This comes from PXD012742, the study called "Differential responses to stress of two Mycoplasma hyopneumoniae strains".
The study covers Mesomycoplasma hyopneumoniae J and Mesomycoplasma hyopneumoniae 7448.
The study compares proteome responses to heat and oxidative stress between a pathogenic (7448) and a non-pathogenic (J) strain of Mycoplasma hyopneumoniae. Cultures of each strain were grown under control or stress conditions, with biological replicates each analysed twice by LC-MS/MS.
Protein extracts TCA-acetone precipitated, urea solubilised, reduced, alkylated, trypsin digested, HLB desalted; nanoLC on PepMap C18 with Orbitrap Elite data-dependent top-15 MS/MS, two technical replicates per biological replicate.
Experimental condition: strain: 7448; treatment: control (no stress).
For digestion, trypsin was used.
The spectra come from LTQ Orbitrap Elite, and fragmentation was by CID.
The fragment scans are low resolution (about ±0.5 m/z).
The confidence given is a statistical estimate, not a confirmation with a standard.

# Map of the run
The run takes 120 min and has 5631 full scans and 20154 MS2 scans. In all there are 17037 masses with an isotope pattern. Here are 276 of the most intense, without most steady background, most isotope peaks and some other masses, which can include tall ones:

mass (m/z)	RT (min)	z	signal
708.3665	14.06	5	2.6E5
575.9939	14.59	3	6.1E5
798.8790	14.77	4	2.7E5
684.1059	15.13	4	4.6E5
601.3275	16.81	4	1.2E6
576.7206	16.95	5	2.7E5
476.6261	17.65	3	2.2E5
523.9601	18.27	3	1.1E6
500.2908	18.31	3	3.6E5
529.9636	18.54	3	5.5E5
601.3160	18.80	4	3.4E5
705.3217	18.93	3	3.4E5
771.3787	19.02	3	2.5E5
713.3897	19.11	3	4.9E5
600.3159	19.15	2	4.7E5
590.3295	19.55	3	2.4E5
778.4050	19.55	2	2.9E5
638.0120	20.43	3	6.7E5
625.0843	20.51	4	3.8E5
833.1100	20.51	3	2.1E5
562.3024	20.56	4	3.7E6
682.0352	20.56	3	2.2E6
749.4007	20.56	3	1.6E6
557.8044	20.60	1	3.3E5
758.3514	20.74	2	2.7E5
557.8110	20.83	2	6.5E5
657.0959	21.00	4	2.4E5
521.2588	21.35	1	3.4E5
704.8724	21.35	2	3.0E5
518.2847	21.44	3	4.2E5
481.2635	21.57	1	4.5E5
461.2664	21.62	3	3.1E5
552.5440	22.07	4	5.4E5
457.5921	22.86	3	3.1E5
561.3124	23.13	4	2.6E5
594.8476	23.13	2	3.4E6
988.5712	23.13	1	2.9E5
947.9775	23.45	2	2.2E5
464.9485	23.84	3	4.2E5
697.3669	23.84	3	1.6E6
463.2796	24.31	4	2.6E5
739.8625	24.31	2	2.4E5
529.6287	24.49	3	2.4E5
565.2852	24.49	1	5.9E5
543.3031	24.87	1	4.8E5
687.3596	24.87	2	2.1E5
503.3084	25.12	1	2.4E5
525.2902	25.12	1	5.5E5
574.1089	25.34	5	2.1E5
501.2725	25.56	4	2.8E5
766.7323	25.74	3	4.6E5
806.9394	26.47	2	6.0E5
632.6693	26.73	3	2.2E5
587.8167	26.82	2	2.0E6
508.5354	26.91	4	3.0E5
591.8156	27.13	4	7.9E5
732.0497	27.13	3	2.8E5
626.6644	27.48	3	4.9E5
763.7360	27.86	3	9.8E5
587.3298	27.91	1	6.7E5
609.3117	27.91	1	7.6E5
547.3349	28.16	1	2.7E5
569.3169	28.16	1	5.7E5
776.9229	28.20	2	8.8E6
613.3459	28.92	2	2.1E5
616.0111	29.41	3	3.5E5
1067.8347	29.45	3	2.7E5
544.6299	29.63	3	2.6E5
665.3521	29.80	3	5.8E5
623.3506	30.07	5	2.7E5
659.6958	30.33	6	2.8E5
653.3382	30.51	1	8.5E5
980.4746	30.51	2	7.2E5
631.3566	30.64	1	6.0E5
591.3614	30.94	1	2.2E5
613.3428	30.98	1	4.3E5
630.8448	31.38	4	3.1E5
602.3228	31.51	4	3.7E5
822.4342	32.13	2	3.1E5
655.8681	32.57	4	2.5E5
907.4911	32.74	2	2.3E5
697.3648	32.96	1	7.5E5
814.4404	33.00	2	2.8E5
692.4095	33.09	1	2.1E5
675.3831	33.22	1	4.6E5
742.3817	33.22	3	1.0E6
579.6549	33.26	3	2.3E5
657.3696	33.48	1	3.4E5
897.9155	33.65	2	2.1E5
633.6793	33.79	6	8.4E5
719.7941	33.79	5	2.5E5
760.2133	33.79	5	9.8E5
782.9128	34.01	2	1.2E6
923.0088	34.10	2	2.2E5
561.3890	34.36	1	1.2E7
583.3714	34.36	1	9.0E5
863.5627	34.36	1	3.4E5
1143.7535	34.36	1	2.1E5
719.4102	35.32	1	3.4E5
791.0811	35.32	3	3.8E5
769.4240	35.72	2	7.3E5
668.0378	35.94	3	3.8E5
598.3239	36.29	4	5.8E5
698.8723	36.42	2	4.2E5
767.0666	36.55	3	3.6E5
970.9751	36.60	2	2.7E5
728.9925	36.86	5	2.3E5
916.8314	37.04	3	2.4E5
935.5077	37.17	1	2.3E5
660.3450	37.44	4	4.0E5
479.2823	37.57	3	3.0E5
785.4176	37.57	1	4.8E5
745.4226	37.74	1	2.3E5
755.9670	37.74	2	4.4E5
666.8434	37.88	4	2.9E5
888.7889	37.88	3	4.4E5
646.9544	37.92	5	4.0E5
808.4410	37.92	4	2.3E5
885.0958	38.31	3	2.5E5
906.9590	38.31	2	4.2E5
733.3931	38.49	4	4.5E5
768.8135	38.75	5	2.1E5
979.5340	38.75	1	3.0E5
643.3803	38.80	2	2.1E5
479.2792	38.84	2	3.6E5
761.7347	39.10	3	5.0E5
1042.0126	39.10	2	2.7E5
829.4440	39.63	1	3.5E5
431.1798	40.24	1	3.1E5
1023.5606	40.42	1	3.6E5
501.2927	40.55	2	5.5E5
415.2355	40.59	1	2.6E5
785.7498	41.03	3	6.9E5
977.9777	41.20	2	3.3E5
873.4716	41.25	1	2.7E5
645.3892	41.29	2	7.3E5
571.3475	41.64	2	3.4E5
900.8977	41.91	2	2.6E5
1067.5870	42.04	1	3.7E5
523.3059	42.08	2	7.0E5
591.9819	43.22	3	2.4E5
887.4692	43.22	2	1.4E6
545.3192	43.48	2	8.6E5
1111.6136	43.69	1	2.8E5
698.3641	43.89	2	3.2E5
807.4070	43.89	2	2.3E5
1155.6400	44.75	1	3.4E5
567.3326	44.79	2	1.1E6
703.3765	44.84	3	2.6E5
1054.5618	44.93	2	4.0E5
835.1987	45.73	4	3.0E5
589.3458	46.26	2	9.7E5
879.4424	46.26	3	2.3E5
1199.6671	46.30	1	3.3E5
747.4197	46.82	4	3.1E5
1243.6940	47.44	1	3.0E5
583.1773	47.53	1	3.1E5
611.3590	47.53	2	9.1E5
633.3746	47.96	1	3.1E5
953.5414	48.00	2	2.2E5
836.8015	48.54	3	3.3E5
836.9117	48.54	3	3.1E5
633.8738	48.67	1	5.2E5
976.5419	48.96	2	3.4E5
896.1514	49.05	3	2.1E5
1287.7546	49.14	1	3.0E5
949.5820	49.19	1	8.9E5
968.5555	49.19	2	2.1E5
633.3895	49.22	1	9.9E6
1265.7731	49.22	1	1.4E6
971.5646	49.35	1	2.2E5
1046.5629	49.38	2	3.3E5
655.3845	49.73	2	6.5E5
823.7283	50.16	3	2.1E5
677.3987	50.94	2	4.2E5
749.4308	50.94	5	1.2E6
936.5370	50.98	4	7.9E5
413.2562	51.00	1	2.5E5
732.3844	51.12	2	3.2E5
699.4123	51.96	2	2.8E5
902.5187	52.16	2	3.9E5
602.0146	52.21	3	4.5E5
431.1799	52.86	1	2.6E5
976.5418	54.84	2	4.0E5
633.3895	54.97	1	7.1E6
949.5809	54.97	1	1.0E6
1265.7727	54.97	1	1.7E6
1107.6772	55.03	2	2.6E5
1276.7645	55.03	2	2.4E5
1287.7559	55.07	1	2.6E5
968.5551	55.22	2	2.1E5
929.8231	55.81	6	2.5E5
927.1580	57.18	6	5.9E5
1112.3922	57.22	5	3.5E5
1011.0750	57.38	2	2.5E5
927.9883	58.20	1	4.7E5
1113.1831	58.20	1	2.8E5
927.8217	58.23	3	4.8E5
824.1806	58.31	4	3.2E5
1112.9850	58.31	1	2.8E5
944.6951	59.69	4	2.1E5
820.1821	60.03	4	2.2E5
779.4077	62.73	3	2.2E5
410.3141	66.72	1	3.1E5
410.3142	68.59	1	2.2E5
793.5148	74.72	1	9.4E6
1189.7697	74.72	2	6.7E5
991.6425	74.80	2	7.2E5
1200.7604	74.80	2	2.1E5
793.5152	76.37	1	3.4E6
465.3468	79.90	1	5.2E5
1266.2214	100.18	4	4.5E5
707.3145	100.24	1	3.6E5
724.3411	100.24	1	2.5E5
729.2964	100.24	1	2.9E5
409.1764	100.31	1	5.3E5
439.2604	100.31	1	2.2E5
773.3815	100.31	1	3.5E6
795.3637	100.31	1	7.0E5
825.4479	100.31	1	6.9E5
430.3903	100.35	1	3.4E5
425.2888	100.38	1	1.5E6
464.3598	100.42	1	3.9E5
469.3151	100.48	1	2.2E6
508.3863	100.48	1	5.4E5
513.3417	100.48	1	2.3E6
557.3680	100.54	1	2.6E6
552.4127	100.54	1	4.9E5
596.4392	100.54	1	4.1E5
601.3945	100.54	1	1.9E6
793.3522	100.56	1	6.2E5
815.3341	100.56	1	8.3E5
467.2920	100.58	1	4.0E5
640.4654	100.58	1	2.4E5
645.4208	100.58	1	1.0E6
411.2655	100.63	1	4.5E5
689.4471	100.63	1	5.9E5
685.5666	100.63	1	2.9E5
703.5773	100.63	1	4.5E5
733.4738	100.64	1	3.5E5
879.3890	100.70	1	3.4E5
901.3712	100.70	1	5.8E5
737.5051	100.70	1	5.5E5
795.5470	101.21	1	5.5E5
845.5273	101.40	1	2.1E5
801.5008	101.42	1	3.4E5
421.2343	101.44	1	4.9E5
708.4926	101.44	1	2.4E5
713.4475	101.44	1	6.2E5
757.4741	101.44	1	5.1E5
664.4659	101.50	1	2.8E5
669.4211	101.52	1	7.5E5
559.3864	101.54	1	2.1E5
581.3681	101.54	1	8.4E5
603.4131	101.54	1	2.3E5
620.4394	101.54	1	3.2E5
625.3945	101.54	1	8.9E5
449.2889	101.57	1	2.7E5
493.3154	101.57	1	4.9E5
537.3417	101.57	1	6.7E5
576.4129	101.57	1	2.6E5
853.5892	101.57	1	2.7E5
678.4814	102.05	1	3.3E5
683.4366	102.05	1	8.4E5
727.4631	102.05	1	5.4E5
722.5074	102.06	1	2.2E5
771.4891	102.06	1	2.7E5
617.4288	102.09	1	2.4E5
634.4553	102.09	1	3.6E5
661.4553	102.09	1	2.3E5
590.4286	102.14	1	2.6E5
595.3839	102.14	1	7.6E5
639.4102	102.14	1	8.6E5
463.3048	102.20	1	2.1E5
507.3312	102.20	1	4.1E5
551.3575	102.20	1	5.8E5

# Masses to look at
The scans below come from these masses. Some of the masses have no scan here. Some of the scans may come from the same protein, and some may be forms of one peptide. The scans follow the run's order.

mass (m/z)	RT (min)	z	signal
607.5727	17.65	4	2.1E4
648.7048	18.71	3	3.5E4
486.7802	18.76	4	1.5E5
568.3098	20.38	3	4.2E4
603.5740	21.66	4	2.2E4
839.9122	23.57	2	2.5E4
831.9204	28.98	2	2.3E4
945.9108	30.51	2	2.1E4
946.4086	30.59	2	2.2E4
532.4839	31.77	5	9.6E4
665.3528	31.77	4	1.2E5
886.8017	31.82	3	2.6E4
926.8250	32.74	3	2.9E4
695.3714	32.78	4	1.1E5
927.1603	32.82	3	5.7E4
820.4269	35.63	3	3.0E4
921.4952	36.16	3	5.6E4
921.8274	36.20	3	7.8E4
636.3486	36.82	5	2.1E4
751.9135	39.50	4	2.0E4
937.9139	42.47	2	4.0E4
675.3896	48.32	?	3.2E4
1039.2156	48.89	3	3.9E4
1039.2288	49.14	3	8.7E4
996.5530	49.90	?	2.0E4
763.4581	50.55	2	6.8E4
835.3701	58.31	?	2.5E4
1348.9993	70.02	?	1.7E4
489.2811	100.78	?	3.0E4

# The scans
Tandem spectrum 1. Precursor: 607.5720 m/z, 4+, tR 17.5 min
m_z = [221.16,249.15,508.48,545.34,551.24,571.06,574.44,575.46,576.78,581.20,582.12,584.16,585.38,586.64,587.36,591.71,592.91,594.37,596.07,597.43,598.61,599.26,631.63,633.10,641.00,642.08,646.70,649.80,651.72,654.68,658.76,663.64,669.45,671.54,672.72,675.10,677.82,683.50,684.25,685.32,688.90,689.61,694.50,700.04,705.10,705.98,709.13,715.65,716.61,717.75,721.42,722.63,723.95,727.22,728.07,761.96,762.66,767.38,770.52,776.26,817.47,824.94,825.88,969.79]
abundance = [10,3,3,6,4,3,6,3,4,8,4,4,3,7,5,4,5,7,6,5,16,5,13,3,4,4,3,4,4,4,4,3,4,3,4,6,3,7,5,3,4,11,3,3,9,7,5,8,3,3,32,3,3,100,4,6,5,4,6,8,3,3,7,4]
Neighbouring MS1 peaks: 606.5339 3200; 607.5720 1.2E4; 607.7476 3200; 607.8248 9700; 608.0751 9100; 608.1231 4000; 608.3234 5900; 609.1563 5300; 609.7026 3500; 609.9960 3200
Candidate peptides:
1) TFIKDGDQNM(+15.99)TIYKPDKVLGK [98%]
Peak annotations:
- a(2), 221.16
- b(2), 249.15
- b(5)-H2O, 587.36
- y(11)++, 631.63
- y(18)+++, 689.61
- y(12)++, 705.10
- y(19)-H2O+++ or y(19)-NH3+++, 721.42
- y(19)+++, 727.22

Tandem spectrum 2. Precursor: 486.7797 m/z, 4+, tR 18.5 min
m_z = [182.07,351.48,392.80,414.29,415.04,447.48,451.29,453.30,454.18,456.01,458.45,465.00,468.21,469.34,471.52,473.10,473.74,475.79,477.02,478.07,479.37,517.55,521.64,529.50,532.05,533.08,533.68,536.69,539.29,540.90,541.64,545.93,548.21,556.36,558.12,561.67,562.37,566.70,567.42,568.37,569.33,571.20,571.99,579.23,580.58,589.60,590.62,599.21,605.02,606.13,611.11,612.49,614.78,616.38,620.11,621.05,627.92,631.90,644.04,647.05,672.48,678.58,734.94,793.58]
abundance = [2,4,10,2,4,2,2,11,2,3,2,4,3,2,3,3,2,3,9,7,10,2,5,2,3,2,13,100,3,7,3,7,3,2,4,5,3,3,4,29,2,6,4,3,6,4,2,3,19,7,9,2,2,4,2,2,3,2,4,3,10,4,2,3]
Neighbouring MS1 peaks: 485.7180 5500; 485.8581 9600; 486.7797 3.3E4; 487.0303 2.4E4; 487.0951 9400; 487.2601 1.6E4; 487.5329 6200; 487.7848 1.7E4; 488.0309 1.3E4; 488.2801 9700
Candidate peptides:
1) IQSFLTINKDPAGGNKIK [99%]
Peak annotations:
- y(8)++, 392.80
- y(15)-H2O+++ or y(15)-NH3+++, 533.68
- y(16)+++, 568.37
- y(17)+++, 611.11
- y(6), 616.38
- b(6)-H2O, 672.48

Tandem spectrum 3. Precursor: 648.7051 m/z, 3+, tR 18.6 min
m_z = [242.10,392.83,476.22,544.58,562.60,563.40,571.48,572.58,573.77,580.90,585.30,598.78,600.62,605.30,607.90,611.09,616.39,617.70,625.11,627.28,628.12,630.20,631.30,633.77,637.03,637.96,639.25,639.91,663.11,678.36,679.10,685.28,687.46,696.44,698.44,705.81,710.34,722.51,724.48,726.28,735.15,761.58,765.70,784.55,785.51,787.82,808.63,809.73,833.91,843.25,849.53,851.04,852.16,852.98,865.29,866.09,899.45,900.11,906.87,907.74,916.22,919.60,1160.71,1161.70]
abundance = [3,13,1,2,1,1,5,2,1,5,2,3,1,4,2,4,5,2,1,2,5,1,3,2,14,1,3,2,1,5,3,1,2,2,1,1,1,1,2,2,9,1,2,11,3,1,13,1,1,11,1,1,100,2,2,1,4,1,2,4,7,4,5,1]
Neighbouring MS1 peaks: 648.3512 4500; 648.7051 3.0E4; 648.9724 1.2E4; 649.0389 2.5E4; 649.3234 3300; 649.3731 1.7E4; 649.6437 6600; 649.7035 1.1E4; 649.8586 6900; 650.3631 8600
The same neutral mass as scan 2, at another charge and at about the same time. The peaks in common include that scan's y(6), y(8)++ and y(17)+++.
Candidate peptides:
1) IQSFLTINKDPAGGNKIK [99%]
Peak annotations:
- y(8)++, 392.83
- b(10)++, 580.90
- y(17)+++, 611.09
- y(6), 616.39
- y(12)++, 628.12
- y(13)++, 678.36
- y(7), 687.46
- y(14)++, 735.15
- y(8), 784.55
- y(15)++, 808.63
- b(16)++ or y(16)-H2O++, 843.25
- y(16)++, 852.16
- y(17)++, 916.22
- b(10), 1160.71
- b(10) M+1, 1161.70

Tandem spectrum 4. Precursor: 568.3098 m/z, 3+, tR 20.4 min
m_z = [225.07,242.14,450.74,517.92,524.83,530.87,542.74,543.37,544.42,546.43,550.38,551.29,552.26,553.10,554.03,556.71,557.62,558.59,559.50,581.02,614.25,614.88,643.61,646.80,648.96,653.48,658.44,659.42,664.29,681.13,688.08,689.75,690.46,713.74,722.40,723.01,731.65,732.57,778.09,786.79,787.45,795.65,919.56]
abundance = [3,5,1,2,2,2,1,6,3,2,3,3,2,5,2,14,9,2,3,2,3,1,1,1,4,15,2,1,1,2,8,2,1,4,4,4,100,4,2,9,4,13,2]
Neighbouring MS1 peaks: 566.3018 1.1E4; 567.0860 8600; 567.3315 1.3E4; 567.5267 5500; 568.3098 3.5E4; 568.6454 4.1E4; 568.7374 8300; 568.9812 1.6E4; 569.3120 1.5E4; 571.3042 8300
Compared with scan 3, the neutral mass is about 241.19 Da lighter. Shifted by that mass, divided by the ion's charge: that scan's y(8) to 543.37 (y(6) here), y(14)++ to 614.25 (y(12)++ here), y(15)++ to 688.08 (y(13)++ here), y(16)++ to 731.65 (y(14)++ here), y(17)++ to 795.65 (y(15)++ here).
Candidate peptides:
1) IQSFLTINKDPAGGNK [99%]
Peak annotations:
- b(2), 242.14
- y(6), 543.37
- y(6) M+1, 544.42
- y(12)++, 614.25
- y(13)++, 688.08
- y(14)++, 731.65
- y(15)++, 795.65

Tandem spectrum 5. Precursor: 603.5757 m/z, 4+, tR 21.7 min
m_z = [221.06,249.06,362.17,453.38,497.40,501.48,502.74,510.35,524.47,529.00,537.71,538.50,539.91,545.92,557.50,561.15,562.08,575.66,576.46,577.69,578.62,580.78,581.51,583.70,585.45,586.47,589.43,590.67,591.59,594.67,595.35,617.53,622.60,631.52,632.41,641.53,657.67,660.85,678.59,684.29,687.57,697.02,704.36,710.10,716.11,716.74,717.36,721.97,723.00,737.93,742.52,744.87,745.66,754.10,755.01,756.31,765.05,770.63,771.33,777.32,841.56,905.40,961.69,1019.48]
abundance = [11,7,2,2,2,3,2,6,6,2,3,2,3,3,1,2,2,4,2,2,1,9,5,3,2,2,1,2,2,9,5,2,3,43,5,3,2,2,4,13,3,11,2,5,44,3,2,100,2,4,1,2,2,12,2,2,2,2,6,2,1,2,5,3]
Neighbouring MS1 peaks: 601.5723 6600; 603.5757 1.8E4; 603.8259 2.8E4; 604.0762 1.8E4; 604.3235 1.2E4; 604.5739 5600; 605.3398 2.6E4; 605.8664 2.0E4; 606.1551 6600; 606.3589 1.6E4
Relative to scan 1, this peptide measures about 15.99 Da lighter. The peaks in common include scan 1's b(2) and y(11)++. Moved by the same mass, divided by the ion's charge: that scan's y(12)++ to 697.02, y(18)+++ to 684.29, y(19)+++ to 721.97.
Candidate peptides:
1) TFIKDGDQNMTIYKPDKVLGK [99%]
Peak annotations:
- a(2), 221.06
- b(2), 249.06
- b(9)++, 510.35
- y(9)++, 524.47
- y(10)++, 580.78
- y(11)++, 631.52
- y(18)+++, 684.29
- y(12)++, 697.02
- y(19)-H2O+++ or y(19)-NH3+++, 716.11
- y(19)+++, 721.97
- y(13)++, 754.10
- b(7), 777.32
- y(17)++, 961.69
- b(9), 1019.48

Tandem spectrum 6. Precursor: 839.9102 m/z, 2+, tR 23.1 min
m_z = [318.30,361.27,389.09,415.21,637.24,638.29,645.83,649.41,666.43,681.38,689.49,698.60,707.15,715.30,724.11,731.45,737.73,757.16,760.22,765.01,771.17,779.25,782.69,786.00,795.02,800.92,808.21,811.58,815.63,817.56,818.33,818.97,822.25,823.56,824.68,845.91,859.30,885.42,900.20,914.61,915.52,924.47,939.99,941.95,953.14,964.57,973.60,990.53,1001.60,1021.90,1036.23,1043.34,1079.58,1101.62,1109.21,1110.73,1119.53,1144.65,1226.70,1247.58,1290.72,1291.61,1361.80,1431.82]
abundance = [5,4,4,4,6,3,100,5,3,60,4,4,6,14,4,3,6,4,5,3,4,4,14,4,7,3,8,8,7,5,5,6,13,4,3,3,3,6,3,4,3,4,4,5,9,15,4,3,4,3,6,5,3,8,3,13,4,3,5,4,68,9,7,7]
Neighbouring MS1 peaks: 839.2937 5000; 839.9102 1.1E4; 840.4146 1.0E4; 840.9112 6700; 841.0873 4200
Candidate peptides:
1) GFLAPNDGM(+15.99)AEQAITK [99%]
Peak annotations:
- b(3), 318.30
- y(12)++, 645.83
- y(13)++, 681.38
- y(6), 689.49
- b(7)-NH3, 698.60
- b(7), 715.30
- y(15)++, 811.58
- y(9), 964.57
- b(10)-NH3, 973.60
- b(10), 990.53
- y(10), 1079.58
- b(11)-H2O, 1101.62
- b(11), 1119.53
- b(12), 1247.58
- y(12), 1290.72
- y(12) M+1, 1291.61
- y(13), 1361.80
- b(14), 1431.82

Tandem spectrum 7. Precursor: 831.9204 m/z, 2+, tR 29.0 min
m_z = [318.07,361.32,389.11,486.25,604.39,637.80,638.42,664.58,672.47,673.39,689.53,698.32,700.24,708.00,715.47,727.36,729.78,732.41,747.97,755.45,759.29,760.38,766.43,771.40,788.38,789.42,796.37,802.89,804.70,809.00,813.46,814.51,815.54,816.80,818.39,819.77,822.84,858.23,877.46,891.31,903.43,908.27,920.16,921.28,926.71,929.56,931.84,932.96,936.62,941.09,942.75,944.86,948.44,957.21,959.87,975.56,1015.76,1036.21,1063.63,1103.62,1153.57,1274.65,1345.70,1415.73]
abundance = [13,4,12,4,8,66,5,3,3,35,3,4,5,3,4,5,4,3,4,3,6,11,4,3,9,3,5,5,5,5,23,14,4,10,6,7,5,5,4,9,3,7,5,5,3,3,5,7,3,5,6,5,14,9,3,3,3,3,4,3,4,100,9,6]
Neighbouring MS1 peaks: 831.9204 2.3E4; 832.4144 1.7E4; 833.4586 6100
Compared with scan 6, this peptide measures about 15.98 Da lighter. Recurring here: scan 6's b(3), b(7) and y(6). Moved by the same mass, divided by the ion's charge: that scan's b(11) to 1103.62, b(14) to 1415.73, y(9) to 948.44, y(12) to 1274.65, y(12)++ to 637.80.
Candidate peptides:
1) GFLAPNDGMAEQAITK [99%]
Peak annotations:
- b(3), 318.07
- b(4), 389.11
- b(5), 486.25
- y(12)++, 637.80
- y(13)++, 673.39
- y(6), 689.53
- b(7)-NH3, 698.32
- b(7), 715.47
- b(8)-NH3, 755.45
- y(7), 760.38
- y(8), 891.31
- b(9), 903.43
- y(9), 948.44
- b(10)-NH3, 957.21
- b(11), 1103.62
- y(12), 1274.65
- y(13), 1345.70
- b(14), 1415.73

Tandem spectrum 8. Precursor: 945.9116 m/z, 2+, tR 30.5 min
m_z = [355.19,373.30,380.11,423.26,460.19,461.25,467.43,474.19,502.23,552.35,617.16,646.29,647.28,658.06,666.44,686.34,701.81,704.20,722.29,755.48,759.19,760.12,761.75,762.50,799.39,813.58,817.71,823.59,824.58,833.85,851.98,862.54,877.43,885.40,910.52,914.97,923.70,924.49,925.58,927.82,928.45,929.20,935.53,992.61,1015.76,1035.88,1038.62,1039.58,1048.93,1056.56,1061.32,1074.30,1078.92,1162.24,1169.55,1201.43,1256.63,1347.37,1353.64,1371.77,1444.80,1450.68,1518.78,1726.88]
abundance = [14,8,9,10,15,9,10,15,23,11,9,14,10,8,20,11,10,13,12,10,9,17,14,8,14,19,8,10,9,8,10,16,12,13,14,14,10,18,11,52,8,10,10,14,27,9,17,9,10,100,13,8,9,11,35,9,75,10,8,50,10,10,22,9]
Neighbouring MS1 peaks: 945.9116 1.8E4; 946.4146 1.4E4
Candidate peptides:
1) EDGAFDSIDQM(+15.99)NEYLK [99%]
Peak annotations:
- b(4)-H2O, 355.19
- b(4), 373.30
- y(3), 423.26
- b(5)-H2O, 502.23
- y(4), 552.35
- y(5), 666.44
- y(11)++, 686.34
- b(7), 722.29
- y(12)++, 760.12
- y(6), 813.58
- y(7)-NH3, 924.49
- y(7)-NH3 M+1, 925.58
- y(8), 1056.56
- y(9), 1169.55
- y(10), 1256.63
- y(11)-H2O, 1353.64
- y(11), 1371.77
- b(13)-H2O, 1450.68
- y(12), 1518.78

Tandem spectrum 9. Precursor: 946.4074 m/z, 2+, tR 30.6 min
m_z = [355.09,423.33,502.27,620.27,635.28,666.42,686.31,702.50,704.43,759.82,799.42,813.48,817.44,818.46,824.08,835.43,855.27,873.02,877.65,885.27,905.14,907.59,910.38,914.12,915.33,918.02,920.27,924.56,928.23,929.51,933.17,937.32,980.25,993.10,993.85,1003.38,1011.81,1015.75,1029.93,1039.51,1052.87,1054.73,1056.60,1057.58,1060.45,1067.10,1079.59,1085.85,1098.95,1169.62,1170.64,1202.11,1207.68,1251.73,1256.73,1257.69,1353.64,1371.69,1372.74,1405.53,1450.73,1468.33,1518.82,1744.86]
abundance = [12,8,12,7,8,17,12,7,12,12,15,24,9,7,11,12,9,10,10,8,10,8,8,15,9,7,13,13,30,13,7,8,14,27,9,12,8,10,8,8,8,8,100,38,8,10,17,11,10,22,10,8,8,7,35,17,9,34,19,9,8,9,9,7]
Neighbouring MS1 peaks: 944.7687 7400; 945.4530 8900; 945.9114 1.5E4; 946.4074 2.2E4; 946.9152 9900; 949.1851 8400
Candidate peptides:
1) EDGAFDSIDQM(+15.99)NEYLK selected as M+1 [90%]
Peak annotations:
- y(3), 423.33
- b(5)-H2O, 502.27
- b(6), 635.28
- y(5), 666.42
- y(11)++, 686.31
- b(7)-H2O, 704.43
- y(12)++, 759.82
- y(6), 813.48
- b(8)-H2O, 817.44
- y(14)++, 824.08
- b(8), 835.43
- y(7)-NH3, 924.56
- y(8)-NH3, 1039.51
- y(8), 1056.60
- y(8) M+1, 1057.58
- b(10)-H2O, 1060.45
- y(9), 1169.62
- y(9) M+1, 1170.64
- b(11)-H2O, 1207.68
- y(10), 1256.73
- y(10) M+1, 1257.69
- y(11)-H2O, 1353.64
- y(11), 1371.69
- y(11) M+1, 1372.74
- y(12), 1518.82

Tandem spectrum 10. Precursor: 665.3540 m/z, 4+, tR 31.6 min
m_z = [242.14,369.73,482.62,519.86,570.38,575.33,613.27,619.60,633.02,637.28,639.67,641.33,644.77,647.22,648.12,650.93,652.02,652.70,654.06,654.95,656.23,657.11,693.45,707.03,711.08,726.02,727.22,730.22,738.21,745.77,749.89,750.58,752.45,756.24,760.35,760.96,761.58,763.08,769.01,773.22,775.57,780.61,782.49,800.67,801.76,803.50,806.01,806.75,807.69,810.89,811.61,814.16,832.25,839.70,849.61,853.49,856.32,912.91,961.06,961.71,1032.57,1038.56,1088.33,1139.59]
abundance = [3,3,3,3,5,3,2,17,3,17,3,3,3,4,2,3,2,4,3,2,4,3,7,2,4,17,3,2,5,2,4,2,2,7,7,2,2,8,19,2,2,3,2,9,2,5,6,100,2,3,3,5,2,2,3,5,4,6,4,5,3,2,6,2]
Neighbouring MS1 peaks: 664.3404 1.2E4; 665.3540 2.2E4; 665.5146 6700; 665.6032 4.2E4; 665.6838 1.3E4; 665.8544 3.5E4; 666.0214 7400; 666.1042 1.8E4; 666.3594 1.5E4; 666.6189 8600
Candidate peptides:
1) LKLEGFDTQKIFVTGQDYNDKAK [99%]
Peak annotations:
- b(2), 242.14
- y(5), 575.33
- y(16)+++ or y(11)++, 619.60
- b(11)++, 637.28
- y(12)++, 693.45
- b(12)++, 711.08
- y(19)+++, 726.02
- y(13)++, 749.89
- y(20)+++, 769.01
- y(21)-H2O+++, 800.67
- b(7), 803.50
- y(21)+++, 806.75
- y(14)++, 814.16
- b(15)++, 839.70
- y(7), 853.49
- b(17)++, 961.06
- b(9), 1032.57
- y(9), 1038.56
- y(19)++, 1088.33
- y(10), 1139.59

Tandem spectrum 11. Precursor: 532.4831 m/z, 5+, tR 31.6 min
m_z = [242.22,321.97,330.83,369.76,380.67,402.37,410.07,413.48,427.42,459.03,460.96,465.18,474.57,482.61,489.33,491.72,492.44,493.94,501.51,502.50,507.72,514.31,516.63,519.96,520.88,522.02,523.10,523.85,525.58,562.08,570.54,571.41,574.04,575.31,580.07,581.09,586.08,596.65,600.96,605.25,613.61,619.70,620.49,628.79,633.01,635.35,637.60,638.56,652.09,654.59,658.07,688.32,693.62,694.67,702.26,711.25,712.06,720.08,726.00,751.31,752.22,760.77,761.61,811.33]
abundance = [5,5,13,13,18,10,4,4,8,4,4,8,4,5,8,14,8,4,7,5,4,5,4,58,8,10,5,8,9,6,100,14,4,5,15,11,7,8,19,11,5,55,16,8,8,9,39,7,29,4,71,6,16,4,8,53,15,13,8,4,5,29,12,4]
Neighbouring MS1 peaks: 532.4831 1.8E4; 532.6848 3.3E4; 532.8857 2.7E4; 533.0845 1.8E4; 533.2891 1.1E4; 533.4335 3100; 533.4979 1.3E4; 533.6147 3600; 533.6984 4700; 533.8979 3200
Same neutral mass as scan 10, at another charge and at about the same time. Shared peaks include that scan's b(2), b(11)++, b(12)++, y(5) and y(12)++.
Candidate peptides:
1) LKLEGFDTQKIFVTGQDYNDKAK [99%]
Peak annotations:
- b(2), 242.22
- y(6)++, 369.76
- b(7)++, 402.37
- y(9)++, 519.96
- y(10)++, 570.54
- y(5), 575.31
- y(11)++ or y(16)+++, 619.70
- b(11)++, 637.60
- y(17)+++, 658.07
- b(6), 688.32
- y(12)++, 693.62
- b(12)++, 711.25
- b(13)++, 760.77

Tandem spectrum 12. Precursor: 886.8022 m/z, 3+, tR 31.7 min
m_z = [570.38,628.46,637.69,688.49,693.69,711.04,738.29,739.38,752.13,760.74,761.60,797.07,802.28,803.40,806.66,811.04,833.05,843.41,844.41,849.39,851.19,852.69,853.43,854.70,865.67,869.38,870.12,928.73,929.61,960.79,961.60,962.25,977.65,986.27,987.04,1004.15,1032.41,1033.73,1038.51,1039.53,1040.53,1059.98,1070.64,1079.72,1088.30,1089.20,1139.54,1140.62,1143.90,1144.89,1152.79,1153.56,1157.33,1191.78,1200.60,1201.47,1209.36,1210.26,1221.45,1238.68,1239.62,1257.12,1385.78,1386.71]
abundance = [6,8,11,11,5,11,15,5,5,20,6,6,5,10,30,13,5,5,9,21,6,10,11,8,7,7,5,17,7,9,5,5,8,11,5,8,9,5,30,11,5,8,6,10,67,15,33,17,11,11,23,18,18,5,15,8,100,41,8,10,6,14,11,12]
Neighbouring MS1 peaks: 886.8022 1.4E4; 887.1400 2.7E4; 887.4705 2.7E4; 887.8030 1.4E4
The same neutral mass as scan 10, in a different charge state and at about the same time. Recurring here: scan 10's b(11)++, b(12)++, y(7), y(9), y(10), y(12)++, y(19)++ and y(21)+++.
Candidate peptides:
1) LKLEGFDTQKIFVTGQDYNDKAK [99%]
Peak annotations:
- y(10)++, 570.38
- b(11)-H2O++, 628.46
- b(11)++, 637.69
- b(6), 688.49
- y(12)++, 693.69
- b(12)++, 711.04
- y(6), 738.29
- y(6) M+1, 739.38
- b(13)++, 760.74
- b(7), 803.40
- y(21)+++, 806.66
- b(14)++, 811.04
- y(22)+++, 849.39
- y(7), 853.43
- y(16)++, 928.73
- y(17)++, 986.27
- b(9), 1032.41
- b(18)-H2O++, 1033.73
- y(9), 1038.51
- y(9) M+1, 1039.53
- y(18)++, 1059.98
- y(19)++, 1088.30
- y(10), 1139.54
- y(10) M+1, 1140.62
- y(20)++, 1152.79
- b(20)++, 1157.33
- y(21)++, 1209.36
- b(21)++, 1221.45
- y(11), 1238.68
- y(11) M+1, 1239.62
- b(22)++, 1257.12
- y(12), 1385.78
- y(12) M+1, 1386.71

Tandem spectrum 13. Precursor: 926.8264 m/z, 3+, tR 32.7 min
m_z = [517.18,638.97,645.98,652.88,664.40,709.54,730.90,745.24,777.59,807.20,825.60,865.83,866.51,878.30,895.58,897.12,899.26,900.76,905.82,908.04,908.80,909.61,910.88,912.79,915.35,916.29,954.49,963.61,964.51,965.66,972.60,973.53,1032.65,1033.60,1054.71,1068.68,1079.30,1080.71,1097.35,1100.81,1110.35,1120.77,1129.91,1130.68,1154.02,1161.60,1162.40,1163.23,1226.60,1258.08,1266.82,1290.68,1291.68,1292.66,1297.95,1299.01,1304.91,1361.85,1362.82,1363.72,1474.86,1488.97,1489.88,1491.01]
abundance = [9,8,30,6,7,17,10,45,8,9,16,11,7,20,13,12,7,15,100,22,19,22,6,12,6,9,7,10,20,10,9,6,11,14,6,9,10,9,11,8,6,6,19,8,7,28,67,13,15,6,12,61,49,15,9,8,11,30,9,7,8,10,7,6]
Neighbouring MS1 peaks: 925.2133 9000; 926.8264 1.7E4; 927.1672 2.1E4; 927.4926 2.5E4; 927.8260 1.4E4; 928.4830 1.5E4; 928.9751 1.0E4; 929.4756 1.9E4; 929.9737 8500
Compared with scan 6, this peptide measures about 1099.65 Da heavier. Recurring here: scan 6's y(9), y(12), y(12)++ and y(13).
Candidate peptides:
1) AIGSKPASIFKGFLAPNDGM(+15.99)AEQAITK [90%]
Peak annotations:
- y(12)++, 645.98
- b(13)++, 652.88
- b(14)++, 709.54
- b(15)++, 745.24
- b(9), 825.60
- y(25)+++, 865.83
- b(26)+++, 878.30
- b(18)-H2O++, 899.26
- b(18)++, 908.04
- b(10)-H2O, 954.49
- y(9), 964.51
- y(9) M+1, 965.66
- b(10), 972.60
- b(10) M+1, 973.53
- b(11), 1100.81
- b(22)++, 1110.35
- y(22)++, 1161.60
- y(12), 1290.68
- y(12) M+1, 1291.68
- y(25)++, 1297.95
- b(13), 1304.91
- y(13), 1361.85
- y(13) M+1, 1362.82
- y(14), 1474.86
- b(15), 1488.97
- b(15) M+1, 1489.88

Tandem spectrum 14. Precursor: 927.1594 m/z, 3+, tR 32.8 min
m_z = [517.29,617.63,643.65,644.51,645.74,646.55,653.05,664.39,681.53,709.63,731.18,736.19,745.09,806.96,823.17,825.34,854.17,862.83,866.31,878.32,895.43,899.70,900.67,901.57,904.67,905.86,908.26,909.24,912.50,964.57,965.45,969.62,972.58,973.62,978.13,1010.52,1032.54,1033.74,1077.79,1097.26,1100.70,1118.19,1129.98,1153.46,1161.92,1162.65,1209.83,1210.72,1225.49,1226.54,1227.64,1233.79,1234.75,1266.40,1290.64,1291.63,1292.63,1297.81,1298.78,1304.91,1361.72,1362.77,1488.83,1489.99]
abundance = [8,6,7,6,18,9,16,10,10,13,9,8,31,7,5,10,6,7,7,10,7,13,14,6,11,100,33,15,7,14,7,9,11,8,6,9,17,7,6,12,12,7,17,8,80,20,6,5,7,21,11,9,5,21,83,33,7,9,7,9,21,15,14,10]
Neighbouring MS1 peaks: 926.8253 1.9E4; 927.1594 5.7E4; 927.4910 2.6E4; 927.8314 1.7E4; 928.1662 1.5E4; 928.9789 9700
Candidate peptides:
1) AIGSKPASIFKGFLAPNDGM(+15.99)AEQAITK selected as M+1 [90%]
2) AIGSKPASIFKGFLAPN(+0.98)DGM(+15.99)AEQAITK [5%]
A deamidated peptide is hard to tell from a heavier isotope of the unmodified one.
Peak annotations under the best match:
- b(13)++, 653.05
- y(13)++, 681.53
- b(14)++, 709.63
- b(15)-H2O++, 736.19
- b(15)++, 745.09
- b(26)+++, 878.32
- b(18)++, 908.26
- y(9), 964.57
- y(9) M+1, 965.45
- b(10), 972.58
- b(10) M+1, 973.62
- b(20)++, 1010.52
- y(20)++, 1077.79
- b(11), 1100.70
- y(22)++, 1161.92
- b(24)++, 1209.83
- b(25)++, 1266.40
- y(12), 1290.64
- y(12) M+1, 1291.63
- y(25)++, 1297.81
- b(13), 1304.91
- y(13), 1361.72
- y(13) M+1, 1362.77
- b(15), 1488.83
- b(15) M+1, 1489.99

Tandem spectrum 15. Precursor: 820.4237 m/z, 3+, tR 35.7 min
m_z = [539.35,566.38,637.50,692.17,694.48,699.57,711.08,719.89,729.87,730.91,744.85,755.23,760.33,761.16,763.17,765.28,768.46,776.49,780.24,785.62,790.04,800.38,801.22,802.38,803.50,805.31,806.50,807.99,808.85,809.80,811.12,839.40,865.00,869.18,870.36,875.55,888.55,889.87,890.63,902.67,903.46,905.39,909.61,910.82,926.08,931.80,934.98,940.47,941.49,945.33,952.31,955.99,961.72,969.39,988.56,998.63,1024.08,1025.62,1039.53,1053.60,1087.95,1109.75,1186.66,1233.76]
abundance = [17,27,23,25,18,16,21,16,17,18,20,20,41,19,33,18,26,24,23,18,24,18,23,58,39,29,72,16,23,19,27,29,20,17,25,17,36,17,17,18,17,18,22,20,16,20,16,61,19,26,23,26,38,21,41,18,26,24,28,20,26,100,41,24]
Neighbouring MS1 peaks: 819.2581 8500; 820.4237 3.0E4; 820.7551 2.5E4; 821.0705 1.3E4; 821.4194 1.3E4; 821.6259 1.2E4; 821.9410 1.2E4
Against scan 11, this peptide measures about 199.13 Da lighter. The peaks in common include scan 11's b(11)++, b(12)++ and b(13)++.
Candidate peptides:
1) LKLEGFDTQKIFVTGQDYNDK [90%]
Peak annotations:
- y(4), 539.35
- b(11)++, 637.50
- b(12)++, 711.08
- b(13)++, 760.33
- b(14)++, 811.12
- y(7), 839.40
- y(8), 940.47
- y(8) M+1, 941.49
- y(17)++, 988.56
- y(9), 1039.53
- y(19)++, 1109.75
- y(10), 1186.66

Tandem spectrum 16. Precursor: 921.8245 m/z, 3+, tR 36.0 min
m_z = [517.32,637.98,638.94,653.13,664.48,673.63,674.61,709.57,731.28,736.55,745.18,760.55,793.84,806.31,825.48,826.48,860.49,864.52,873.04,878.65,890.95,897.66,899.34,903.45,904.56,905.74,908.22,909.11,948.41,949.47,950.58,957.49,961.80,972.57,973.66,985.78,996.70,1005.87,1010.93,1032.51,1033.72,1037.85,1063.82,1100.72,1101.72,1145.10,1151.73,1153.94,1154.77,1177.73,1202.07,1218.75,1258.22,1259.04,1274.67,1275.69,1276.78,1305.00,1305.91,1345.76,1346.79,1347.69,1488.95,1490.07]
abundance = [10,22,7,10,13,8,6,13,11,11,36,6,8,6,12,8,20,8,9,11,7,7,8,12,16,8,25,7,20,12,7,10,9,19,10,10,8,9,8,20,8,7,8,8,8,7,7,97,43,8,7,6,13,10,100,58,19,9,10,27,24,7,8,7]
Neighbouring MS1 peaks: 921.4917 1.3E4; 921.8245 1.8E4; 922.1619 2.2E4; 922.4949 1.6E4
Candidate peptides:
1) AIGSKPASIFKGFLAPNDGMAEQAITK selected as M+1 [85%]
2) AIGSKPASIFKGFLAPN(+0.98)DGMAEQAITK [15%]
A deamidated peptide is hard to tell from a heavier isotope of the unmodified one.
Peak annotations under the best match:
- y(12)++, 637.98
- b(13)++, 653.13
- y(13)++, 673.63
- b(14)++, 709.57
- b(15)++, 745.18
- y(7), 760.55
- b(16)++, 793.84
- b(9), 825.48
- b(9) M+1, 826.48
- b(26)+++, 873.04
- b(18)++, 908.22
- y(9), 948.41
- y(9) M+1, 949.47
- b(10), 972.57
- b(10) M+1, 973.66
- b(21)++, 1037.85
- b(11), 1100.72
- y(22)++, 1153.94
- y(11), 1177.73
- b(24)++, 1202.07
- b(25)++, 1258.22
- y(12), 1274.67
- y(12) M+1, 1275.69
- y(13), 1345.76
- y(13) M+1, 1346.79
- b(15), 1488.95
- b(15) M+1, 1490.07

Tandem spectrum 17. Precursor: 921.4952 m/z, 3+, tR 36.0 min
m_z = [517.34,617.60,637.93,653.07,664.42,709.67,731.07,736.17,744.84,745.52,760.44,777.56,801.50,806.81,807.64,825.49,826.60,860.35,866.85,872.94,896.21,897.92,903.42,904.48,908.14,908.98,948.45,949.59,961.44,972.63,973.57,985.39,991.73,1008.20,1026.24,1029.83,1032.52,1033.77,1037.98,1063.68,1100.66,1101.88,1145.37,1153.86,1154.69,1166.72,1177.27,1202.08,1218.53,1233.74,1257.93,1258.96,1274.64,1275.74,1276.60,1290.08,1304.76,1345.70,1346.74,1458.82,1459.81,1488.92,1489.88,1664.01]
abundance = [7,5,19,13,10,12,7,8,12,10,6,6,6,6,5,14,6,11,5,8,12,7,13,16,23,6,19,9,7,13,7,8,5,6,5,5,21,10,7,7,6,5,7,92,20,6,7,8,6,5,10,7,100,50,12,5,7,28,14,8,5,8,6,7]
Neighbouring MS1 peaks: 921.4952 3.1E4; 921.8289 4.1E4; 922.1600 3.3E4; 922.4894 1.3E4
Compared with scan 13, the neutral mass is about 15.99 Da lighter. Shared peaks include that scan's b(10), b(11), b(13), b(13)++, b(14)++, b(15), b(15)++ and b(18)++. Moved by the same mass, divided by the ion's charge: scan 13's b(26)+++ to 872.94, y(9) to 948.45, y(12) to 1274.64, y(12)++ to 637.93, y(13) to 1345.70.
Candidate peptides:
1) AIGSKPASIFKGFLAPNDGMAEQAITK [99%]
Peak annotations:
- y(12)++, 637.93
- b(13)++, 653.07
- y(13)-H2O++, 664.42
- b(14)++, 709.67
- b(15)++, 744.84
- y(7), 760.44
- b(9), 825.49
- b(9) M+1, 826.60
- y(25)+++, 860.35
- b(26)+++, 872.94
- y(17)++, 896.21
- b(18)++, 908.14
- y(9), 948.45
- y(9) M+1, 949.59
- b(10), 972.63
- b(10) M+1, 973.57
- y(19)++, 1026.24
- y(10), 1063.68
- b(11), 1100.66
- y(22)++, 1153.86
- b(24)++, 1202.08
- y(12), 1274.64
- y(12) M+1, 1275.74
- b(13), 1304.76
- y(13), 1345.70
- y(13) M+1, 1346.74
- y(14), 1458.82
- y(14) M+1, 1459.81
- b(15), 1488.92
- b(15) M+1, 1489.88

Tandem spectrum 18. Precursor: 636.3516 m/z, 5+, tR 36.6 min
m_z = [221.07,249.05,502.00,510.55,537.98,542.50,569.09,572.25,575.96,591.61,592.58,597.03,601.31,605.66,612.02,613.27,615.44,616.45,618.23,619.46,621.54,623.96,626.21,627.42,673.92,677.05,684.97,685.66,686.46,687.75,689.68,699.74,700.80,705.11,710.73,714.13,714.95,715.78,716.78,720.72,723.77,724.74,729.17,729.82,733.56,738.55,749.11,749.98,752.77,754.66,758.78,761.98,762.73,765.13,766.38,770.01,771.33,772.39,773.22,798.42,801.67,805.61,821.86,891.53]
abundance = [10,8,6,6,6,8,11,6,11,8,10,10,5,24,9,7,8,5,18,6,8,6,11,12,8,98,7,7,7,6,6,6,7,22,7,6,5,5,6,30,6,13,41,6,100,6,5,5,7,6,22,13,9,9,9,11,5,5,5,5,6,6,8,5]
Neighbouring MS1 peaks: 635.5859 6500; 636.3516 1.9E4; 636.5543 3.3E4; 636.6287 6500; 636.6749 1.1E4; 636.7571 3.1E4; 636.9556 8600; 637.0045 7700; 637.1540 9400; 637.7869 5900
Candidate peptides:
1) TFIKDGDQNMTIYKPDKVLGKVAVEVLR [90%]
Peak annotations:
- a(2), 221.07
- b(2), 249.05
- b(10)++, 575.96
- y(16)+++, 605.66
- y(5), 615.44
- b(11)++, 626.21
- y(18)+++, 677.05
- y(19)+++, 720.72
- y(20)+++, 758.78
- y(14)++, 761.98

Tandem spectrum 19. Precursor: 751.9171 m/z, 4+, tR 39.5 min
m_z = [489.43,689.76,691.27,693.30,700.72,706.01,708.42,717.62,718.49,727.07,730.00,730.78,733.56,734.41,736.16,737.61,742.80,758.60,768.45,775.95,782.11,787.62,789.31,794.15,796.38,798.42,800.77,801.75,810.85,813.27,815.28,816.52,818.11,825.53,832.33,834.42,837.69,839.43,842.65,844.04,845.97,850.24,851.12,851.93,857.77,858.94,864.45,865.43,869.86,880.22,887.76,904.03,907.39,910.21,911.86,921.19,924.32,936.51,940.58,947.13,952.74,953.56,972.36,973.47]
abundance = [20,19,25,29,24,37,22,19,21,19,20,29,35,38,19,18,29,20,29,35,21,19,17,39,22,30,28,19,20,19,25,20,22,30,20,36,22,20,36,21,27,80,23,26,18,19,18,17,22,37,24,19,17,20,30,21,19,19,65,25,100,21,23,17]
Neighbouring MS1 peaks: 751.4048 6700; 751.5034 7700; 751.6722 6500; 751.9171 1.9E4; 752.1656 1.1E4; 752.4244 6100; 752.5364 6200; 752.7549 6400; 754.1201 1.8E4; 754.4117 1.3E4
Candidate peptides:
1) AIGSKPASIFKGFLAPNDGMAEQAITKLK selected as M+1 [75%]
Peak annotations:
- y(4), 489.43
- y(14)++, 758.60
- b(9), 825.53
- b(19)++, 936.51
- y(27)+++, 940.58
- y(18)++, 952.74

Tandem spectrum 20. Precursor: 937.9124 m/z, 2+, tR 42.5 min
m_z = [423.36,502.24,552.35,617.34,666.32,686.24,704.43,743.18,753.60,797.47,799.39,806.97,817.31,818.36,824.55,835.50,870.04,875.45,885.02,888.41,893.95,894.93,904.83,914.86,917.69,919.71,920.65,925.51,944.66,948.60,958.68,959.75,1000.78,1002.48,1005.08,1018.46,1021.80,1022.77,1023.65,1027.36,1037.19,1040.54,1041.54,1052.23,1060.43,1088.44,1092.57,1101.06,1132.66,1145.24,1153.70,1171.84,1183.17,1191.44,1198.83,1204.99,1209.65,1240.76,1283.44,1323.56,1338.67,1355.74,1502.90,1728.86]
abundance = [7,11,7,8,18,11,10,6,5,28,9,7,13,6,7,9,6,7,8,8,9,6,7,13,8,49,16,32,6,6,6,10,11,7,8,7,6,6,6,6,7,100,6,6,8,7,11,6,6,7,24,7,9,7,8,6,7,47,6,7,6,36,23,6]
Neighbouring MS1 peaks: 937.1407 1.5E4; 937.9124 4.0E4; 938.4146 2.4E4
Compared with scan 8, this peptide measures about 16.00 Da lighter. The peaks in common include scan 8's y(3), y(4) and y(5). Shifted by that mass: scan 8's y(6) to 797.47, y(8) to 1040.54, y(9) to 1153.70, y(10) to 1240.76, y(11) to 1355.74.
Candidate peptides:
1) EDGAFDSIDQMNEYLK [99%]
Peak annotations:
- y(3), 423.36
- b(5)-H2O, 502.24
- y(4), 552.35
- b(6)-H2O, 617.34
- y(5), 666.32
- b(7)-H2O, 704.43
- y(6), 797.47
- y(14)-H2O++, 806.97
- b(8)-H2O, 817.31
- b(8)-H2O M+1, 818.36
- b(8), 835.50
- y(7), 925.51
- y(8)-NH3, 1023.65
- y(8), 1040.54
- y(8) M+1, 1041.54
- b(10)-H2O, 1060.43
- y(9), 1153.70
- b(11), 1209.65
- y(10), 1240.76
- b(12), 1323.56
- y(11)-NH3, 1338.67
- y(11), 1355.74
- y(12), 1502.90

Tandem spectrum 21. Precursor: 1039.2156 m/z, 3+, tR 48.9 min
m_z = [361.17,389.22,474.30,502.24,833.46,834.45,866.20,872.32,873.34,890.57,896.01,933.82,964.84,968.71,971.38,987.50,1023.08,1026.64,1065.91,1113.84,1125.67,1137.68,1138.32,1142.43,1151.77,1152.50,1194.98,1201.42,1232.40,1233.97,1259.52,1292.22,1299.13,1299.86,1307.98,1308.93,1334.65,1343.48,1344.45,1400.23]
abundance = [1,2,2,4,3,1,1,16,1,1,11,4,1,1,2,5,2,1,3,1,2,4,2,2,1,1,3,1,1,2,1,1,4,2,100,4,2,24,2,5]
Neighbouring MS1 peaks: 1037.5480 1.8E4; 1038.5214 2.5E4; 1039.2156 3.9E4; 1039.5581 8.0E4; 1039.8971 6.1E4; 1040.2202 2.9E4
Candidate peptides:
1) GFIIAPENGSGVGTAVNTIADKGIPIVAYDR [90%]
Peak annotations:
- b(5), 502.24
- y(7), 833.46
- y(7) M+1, 834.45
- y(26)+++, 872.32
- y(27)+++, 896.01
- y(28)+++, 933.82
- y(29)+++, 971.38
- y(19)++, 987.50
- y(21)++, 1065.91
- y(23)++, 1137.68
- y(24)++, 1194.98
- y(26)++, 1307.98
- y(27)++, 1343.48
- y(28)++, 1400.23

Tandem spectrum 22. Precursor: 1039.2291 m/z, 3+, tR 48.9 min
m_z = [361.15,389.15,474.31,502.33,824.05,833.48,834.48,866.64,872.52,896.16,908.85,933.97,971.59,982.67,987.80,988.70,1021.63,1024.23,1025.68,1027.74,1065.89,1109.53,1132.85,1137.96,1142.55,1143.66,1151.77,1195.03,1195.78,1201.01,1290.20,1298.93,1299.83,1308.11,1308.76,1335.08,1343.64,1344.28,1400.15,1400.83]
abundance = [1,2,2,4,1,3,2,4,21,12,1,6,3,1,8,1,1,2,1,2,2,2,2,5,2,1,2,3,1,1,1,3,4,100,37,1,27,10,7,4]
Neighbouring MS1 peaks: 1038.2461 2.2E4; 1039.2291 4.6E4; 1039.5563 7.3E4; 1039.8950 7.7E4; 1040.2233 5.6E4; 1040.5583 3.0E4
The same precursor as scan 21 and at about the same time. Recurring here: that scan's y(23)++, y(24)++, y(26)++, y(26)+++, y(27)++, y(27)+++, y(28)++ and y(29)+++.
Candidate peptides:
1) GFIIAPENGSGVGTAVNTIADKGIPIVAYDR [90%]
Peak annotations:
- b(5), 502.33
- y(7), 833.48
- y(7) M+1, 834.48
- y(26)+++, 872.52
- y(27)+++, 896.16
- y(29)+++, 971.59
- y(19)++, 987.80
- y(23)++, 1137.96
- y(24)++, 1195.03
- y(12)-H2O, 1299.83
- y(26)++, 1308.11
- y(27)++, 1343.64
- y(28)++, 1400.15

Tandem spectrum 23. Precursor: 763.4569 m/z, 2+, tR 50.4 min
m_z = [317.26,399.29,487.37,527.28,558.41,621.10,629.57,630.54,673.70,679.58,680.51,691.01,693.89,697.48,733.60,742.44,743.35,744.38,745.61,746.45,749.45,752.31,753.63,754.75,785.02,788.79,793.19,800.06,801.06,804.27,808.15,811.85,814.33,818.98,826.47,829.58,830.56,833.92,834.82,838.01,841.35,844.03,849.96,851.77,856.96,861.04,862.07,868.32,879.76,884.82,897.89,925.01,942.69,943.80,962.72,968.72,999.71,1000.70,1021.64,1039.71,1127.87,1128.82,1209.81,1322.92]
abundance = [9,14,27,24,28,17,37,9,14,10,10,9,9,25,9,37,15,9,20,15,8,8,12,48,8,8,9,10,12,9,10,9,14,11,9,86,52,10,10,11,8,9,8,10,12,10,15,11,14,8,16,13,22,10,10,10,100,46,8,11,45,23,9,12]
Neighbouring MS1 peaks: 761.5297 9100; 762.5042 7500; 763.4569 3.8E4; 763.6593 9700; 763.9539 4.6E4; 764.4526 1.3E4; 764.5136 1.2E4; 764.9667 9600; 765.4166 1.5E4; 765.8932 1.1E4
Candidate peptides:
1) VGELQGLSLAAGLLGK [99%]
Peak annotations:
- y(3), 317.26
- b(4), 399.29
- y(5), 487.37
- b(5), 527.28
- y(6), 558.41
- y(13)++, 621.10
- y(7), 629.57
- y(7) M+1, 630.54
- b(7), 697.48
- y(8), 742.44
- y(8) M+1, 743.35
- p-H2O++, 754.75
- y(9), 829.58
- y(9) M+1, 830.56
- y(10), 942.69
- y(10) M+1, 943.80
- b(10), 968.72
- y(11), 999.71
- y(11) M+1, 1000.70
- b(11)-H2O, 1021.64
- b(11), 1039.71
- y(12), 1127.87
- y(12) M+1, 1128.82
- b(13), 1209.81
- b(14), 1322.92

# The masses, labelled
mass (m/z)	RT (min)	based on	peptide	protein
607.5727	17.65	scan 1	TFIKDGDQNM(+15.99)TIYKPDKVLGK	p46
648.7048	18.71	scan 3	IQSFLTINKDPAGGNKIK	p46
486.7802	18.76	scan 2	IQSFLTINKDPAGGNKIK	p46
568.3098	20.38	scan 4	IQSFLTINKDPAGGNK	p46
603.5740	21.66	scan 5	TFIKDGDQNMTIYKPDKVLGK	p46
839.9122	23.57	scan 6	GFLAPNDGM(+15.99)AEQAITK	p46
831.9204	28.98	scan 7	GFLAPNDGMAEQAITK	p46
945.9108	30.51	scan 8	EDGAFDSIDQM(+15.99)NEYLK	p46
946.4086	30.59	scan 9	EDGAFDSIDQM(+15.99)NEYLK selected as M+1	p46
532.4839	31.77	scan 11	LKLEGFDTQKIFVTGQDYNDKAK	p46
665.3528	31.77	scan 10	LKLEGFDTQKIFVTGQDYNDKAK	p46
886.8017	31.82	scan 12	LKLEGFDTQKIFVTGQDYNDKAK	p46
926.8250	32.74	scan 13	AIGSKPASIFKGFLAPNDGM(+15.99)AEQAITK	a variant or close relative of p46
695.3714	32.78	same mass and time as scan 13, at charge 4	AIGSKPASIFKGFLAPNDGM(+15.99)AEQAITK	a variant or close relative of p46
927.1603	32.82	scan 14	AIGSKPASIFKGFLAPNDGM(+15.99)AEQAITK selected as M+1	a variant or close relative of p46
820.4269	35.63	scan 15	LKLEGFDTQKIFVTGQDYNDK	p46
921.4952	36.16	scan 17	AIGSKPASIFKGFLAPNDGMAEQAITK	a variant or close relative of p46
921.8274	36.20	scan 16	AIGSKPASIFKGFLAPNDGMAEQAITK selected as M+1	a variant or close relative of p46
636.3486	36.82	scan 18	TFIKDGDQNMTIYKPDKVLGKVAVEVLR	p46
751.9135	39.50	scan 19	AIGSKPASIFKGFLAPNDGMAEQAITKLK selected as M+1 (uncertain)	a variant or close relative of p46, if the peptide is right
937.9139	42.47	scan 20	EDGAFDSIDQMNEYLK	p46
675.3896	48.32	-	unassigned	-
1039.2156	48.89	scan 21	GFIIAPENGSGVGTAVNTIADKGIPIVAYDR	p46
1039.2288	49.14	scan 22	GFIIAPENGSGVGTAVNTIADKGIPIVAYDR	p46
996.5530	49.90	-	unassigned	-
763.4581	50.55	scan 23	VGELQGLSLAAGLLGK	p46
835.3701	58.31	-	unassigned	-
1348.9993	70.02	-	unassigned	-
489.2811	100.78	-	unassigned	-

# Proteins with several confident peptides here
- Scans 1, 2, 3, 4, 5, 6, 7, 8, 9, 10, 11, 12, 13, 14, 15, 16, 17, 18, 20, 21, 22 and 23: 11 peptides of 46 kDa surface antigen (p46, P0C0J8) or of its close relatives. Scan 19 may belong here too.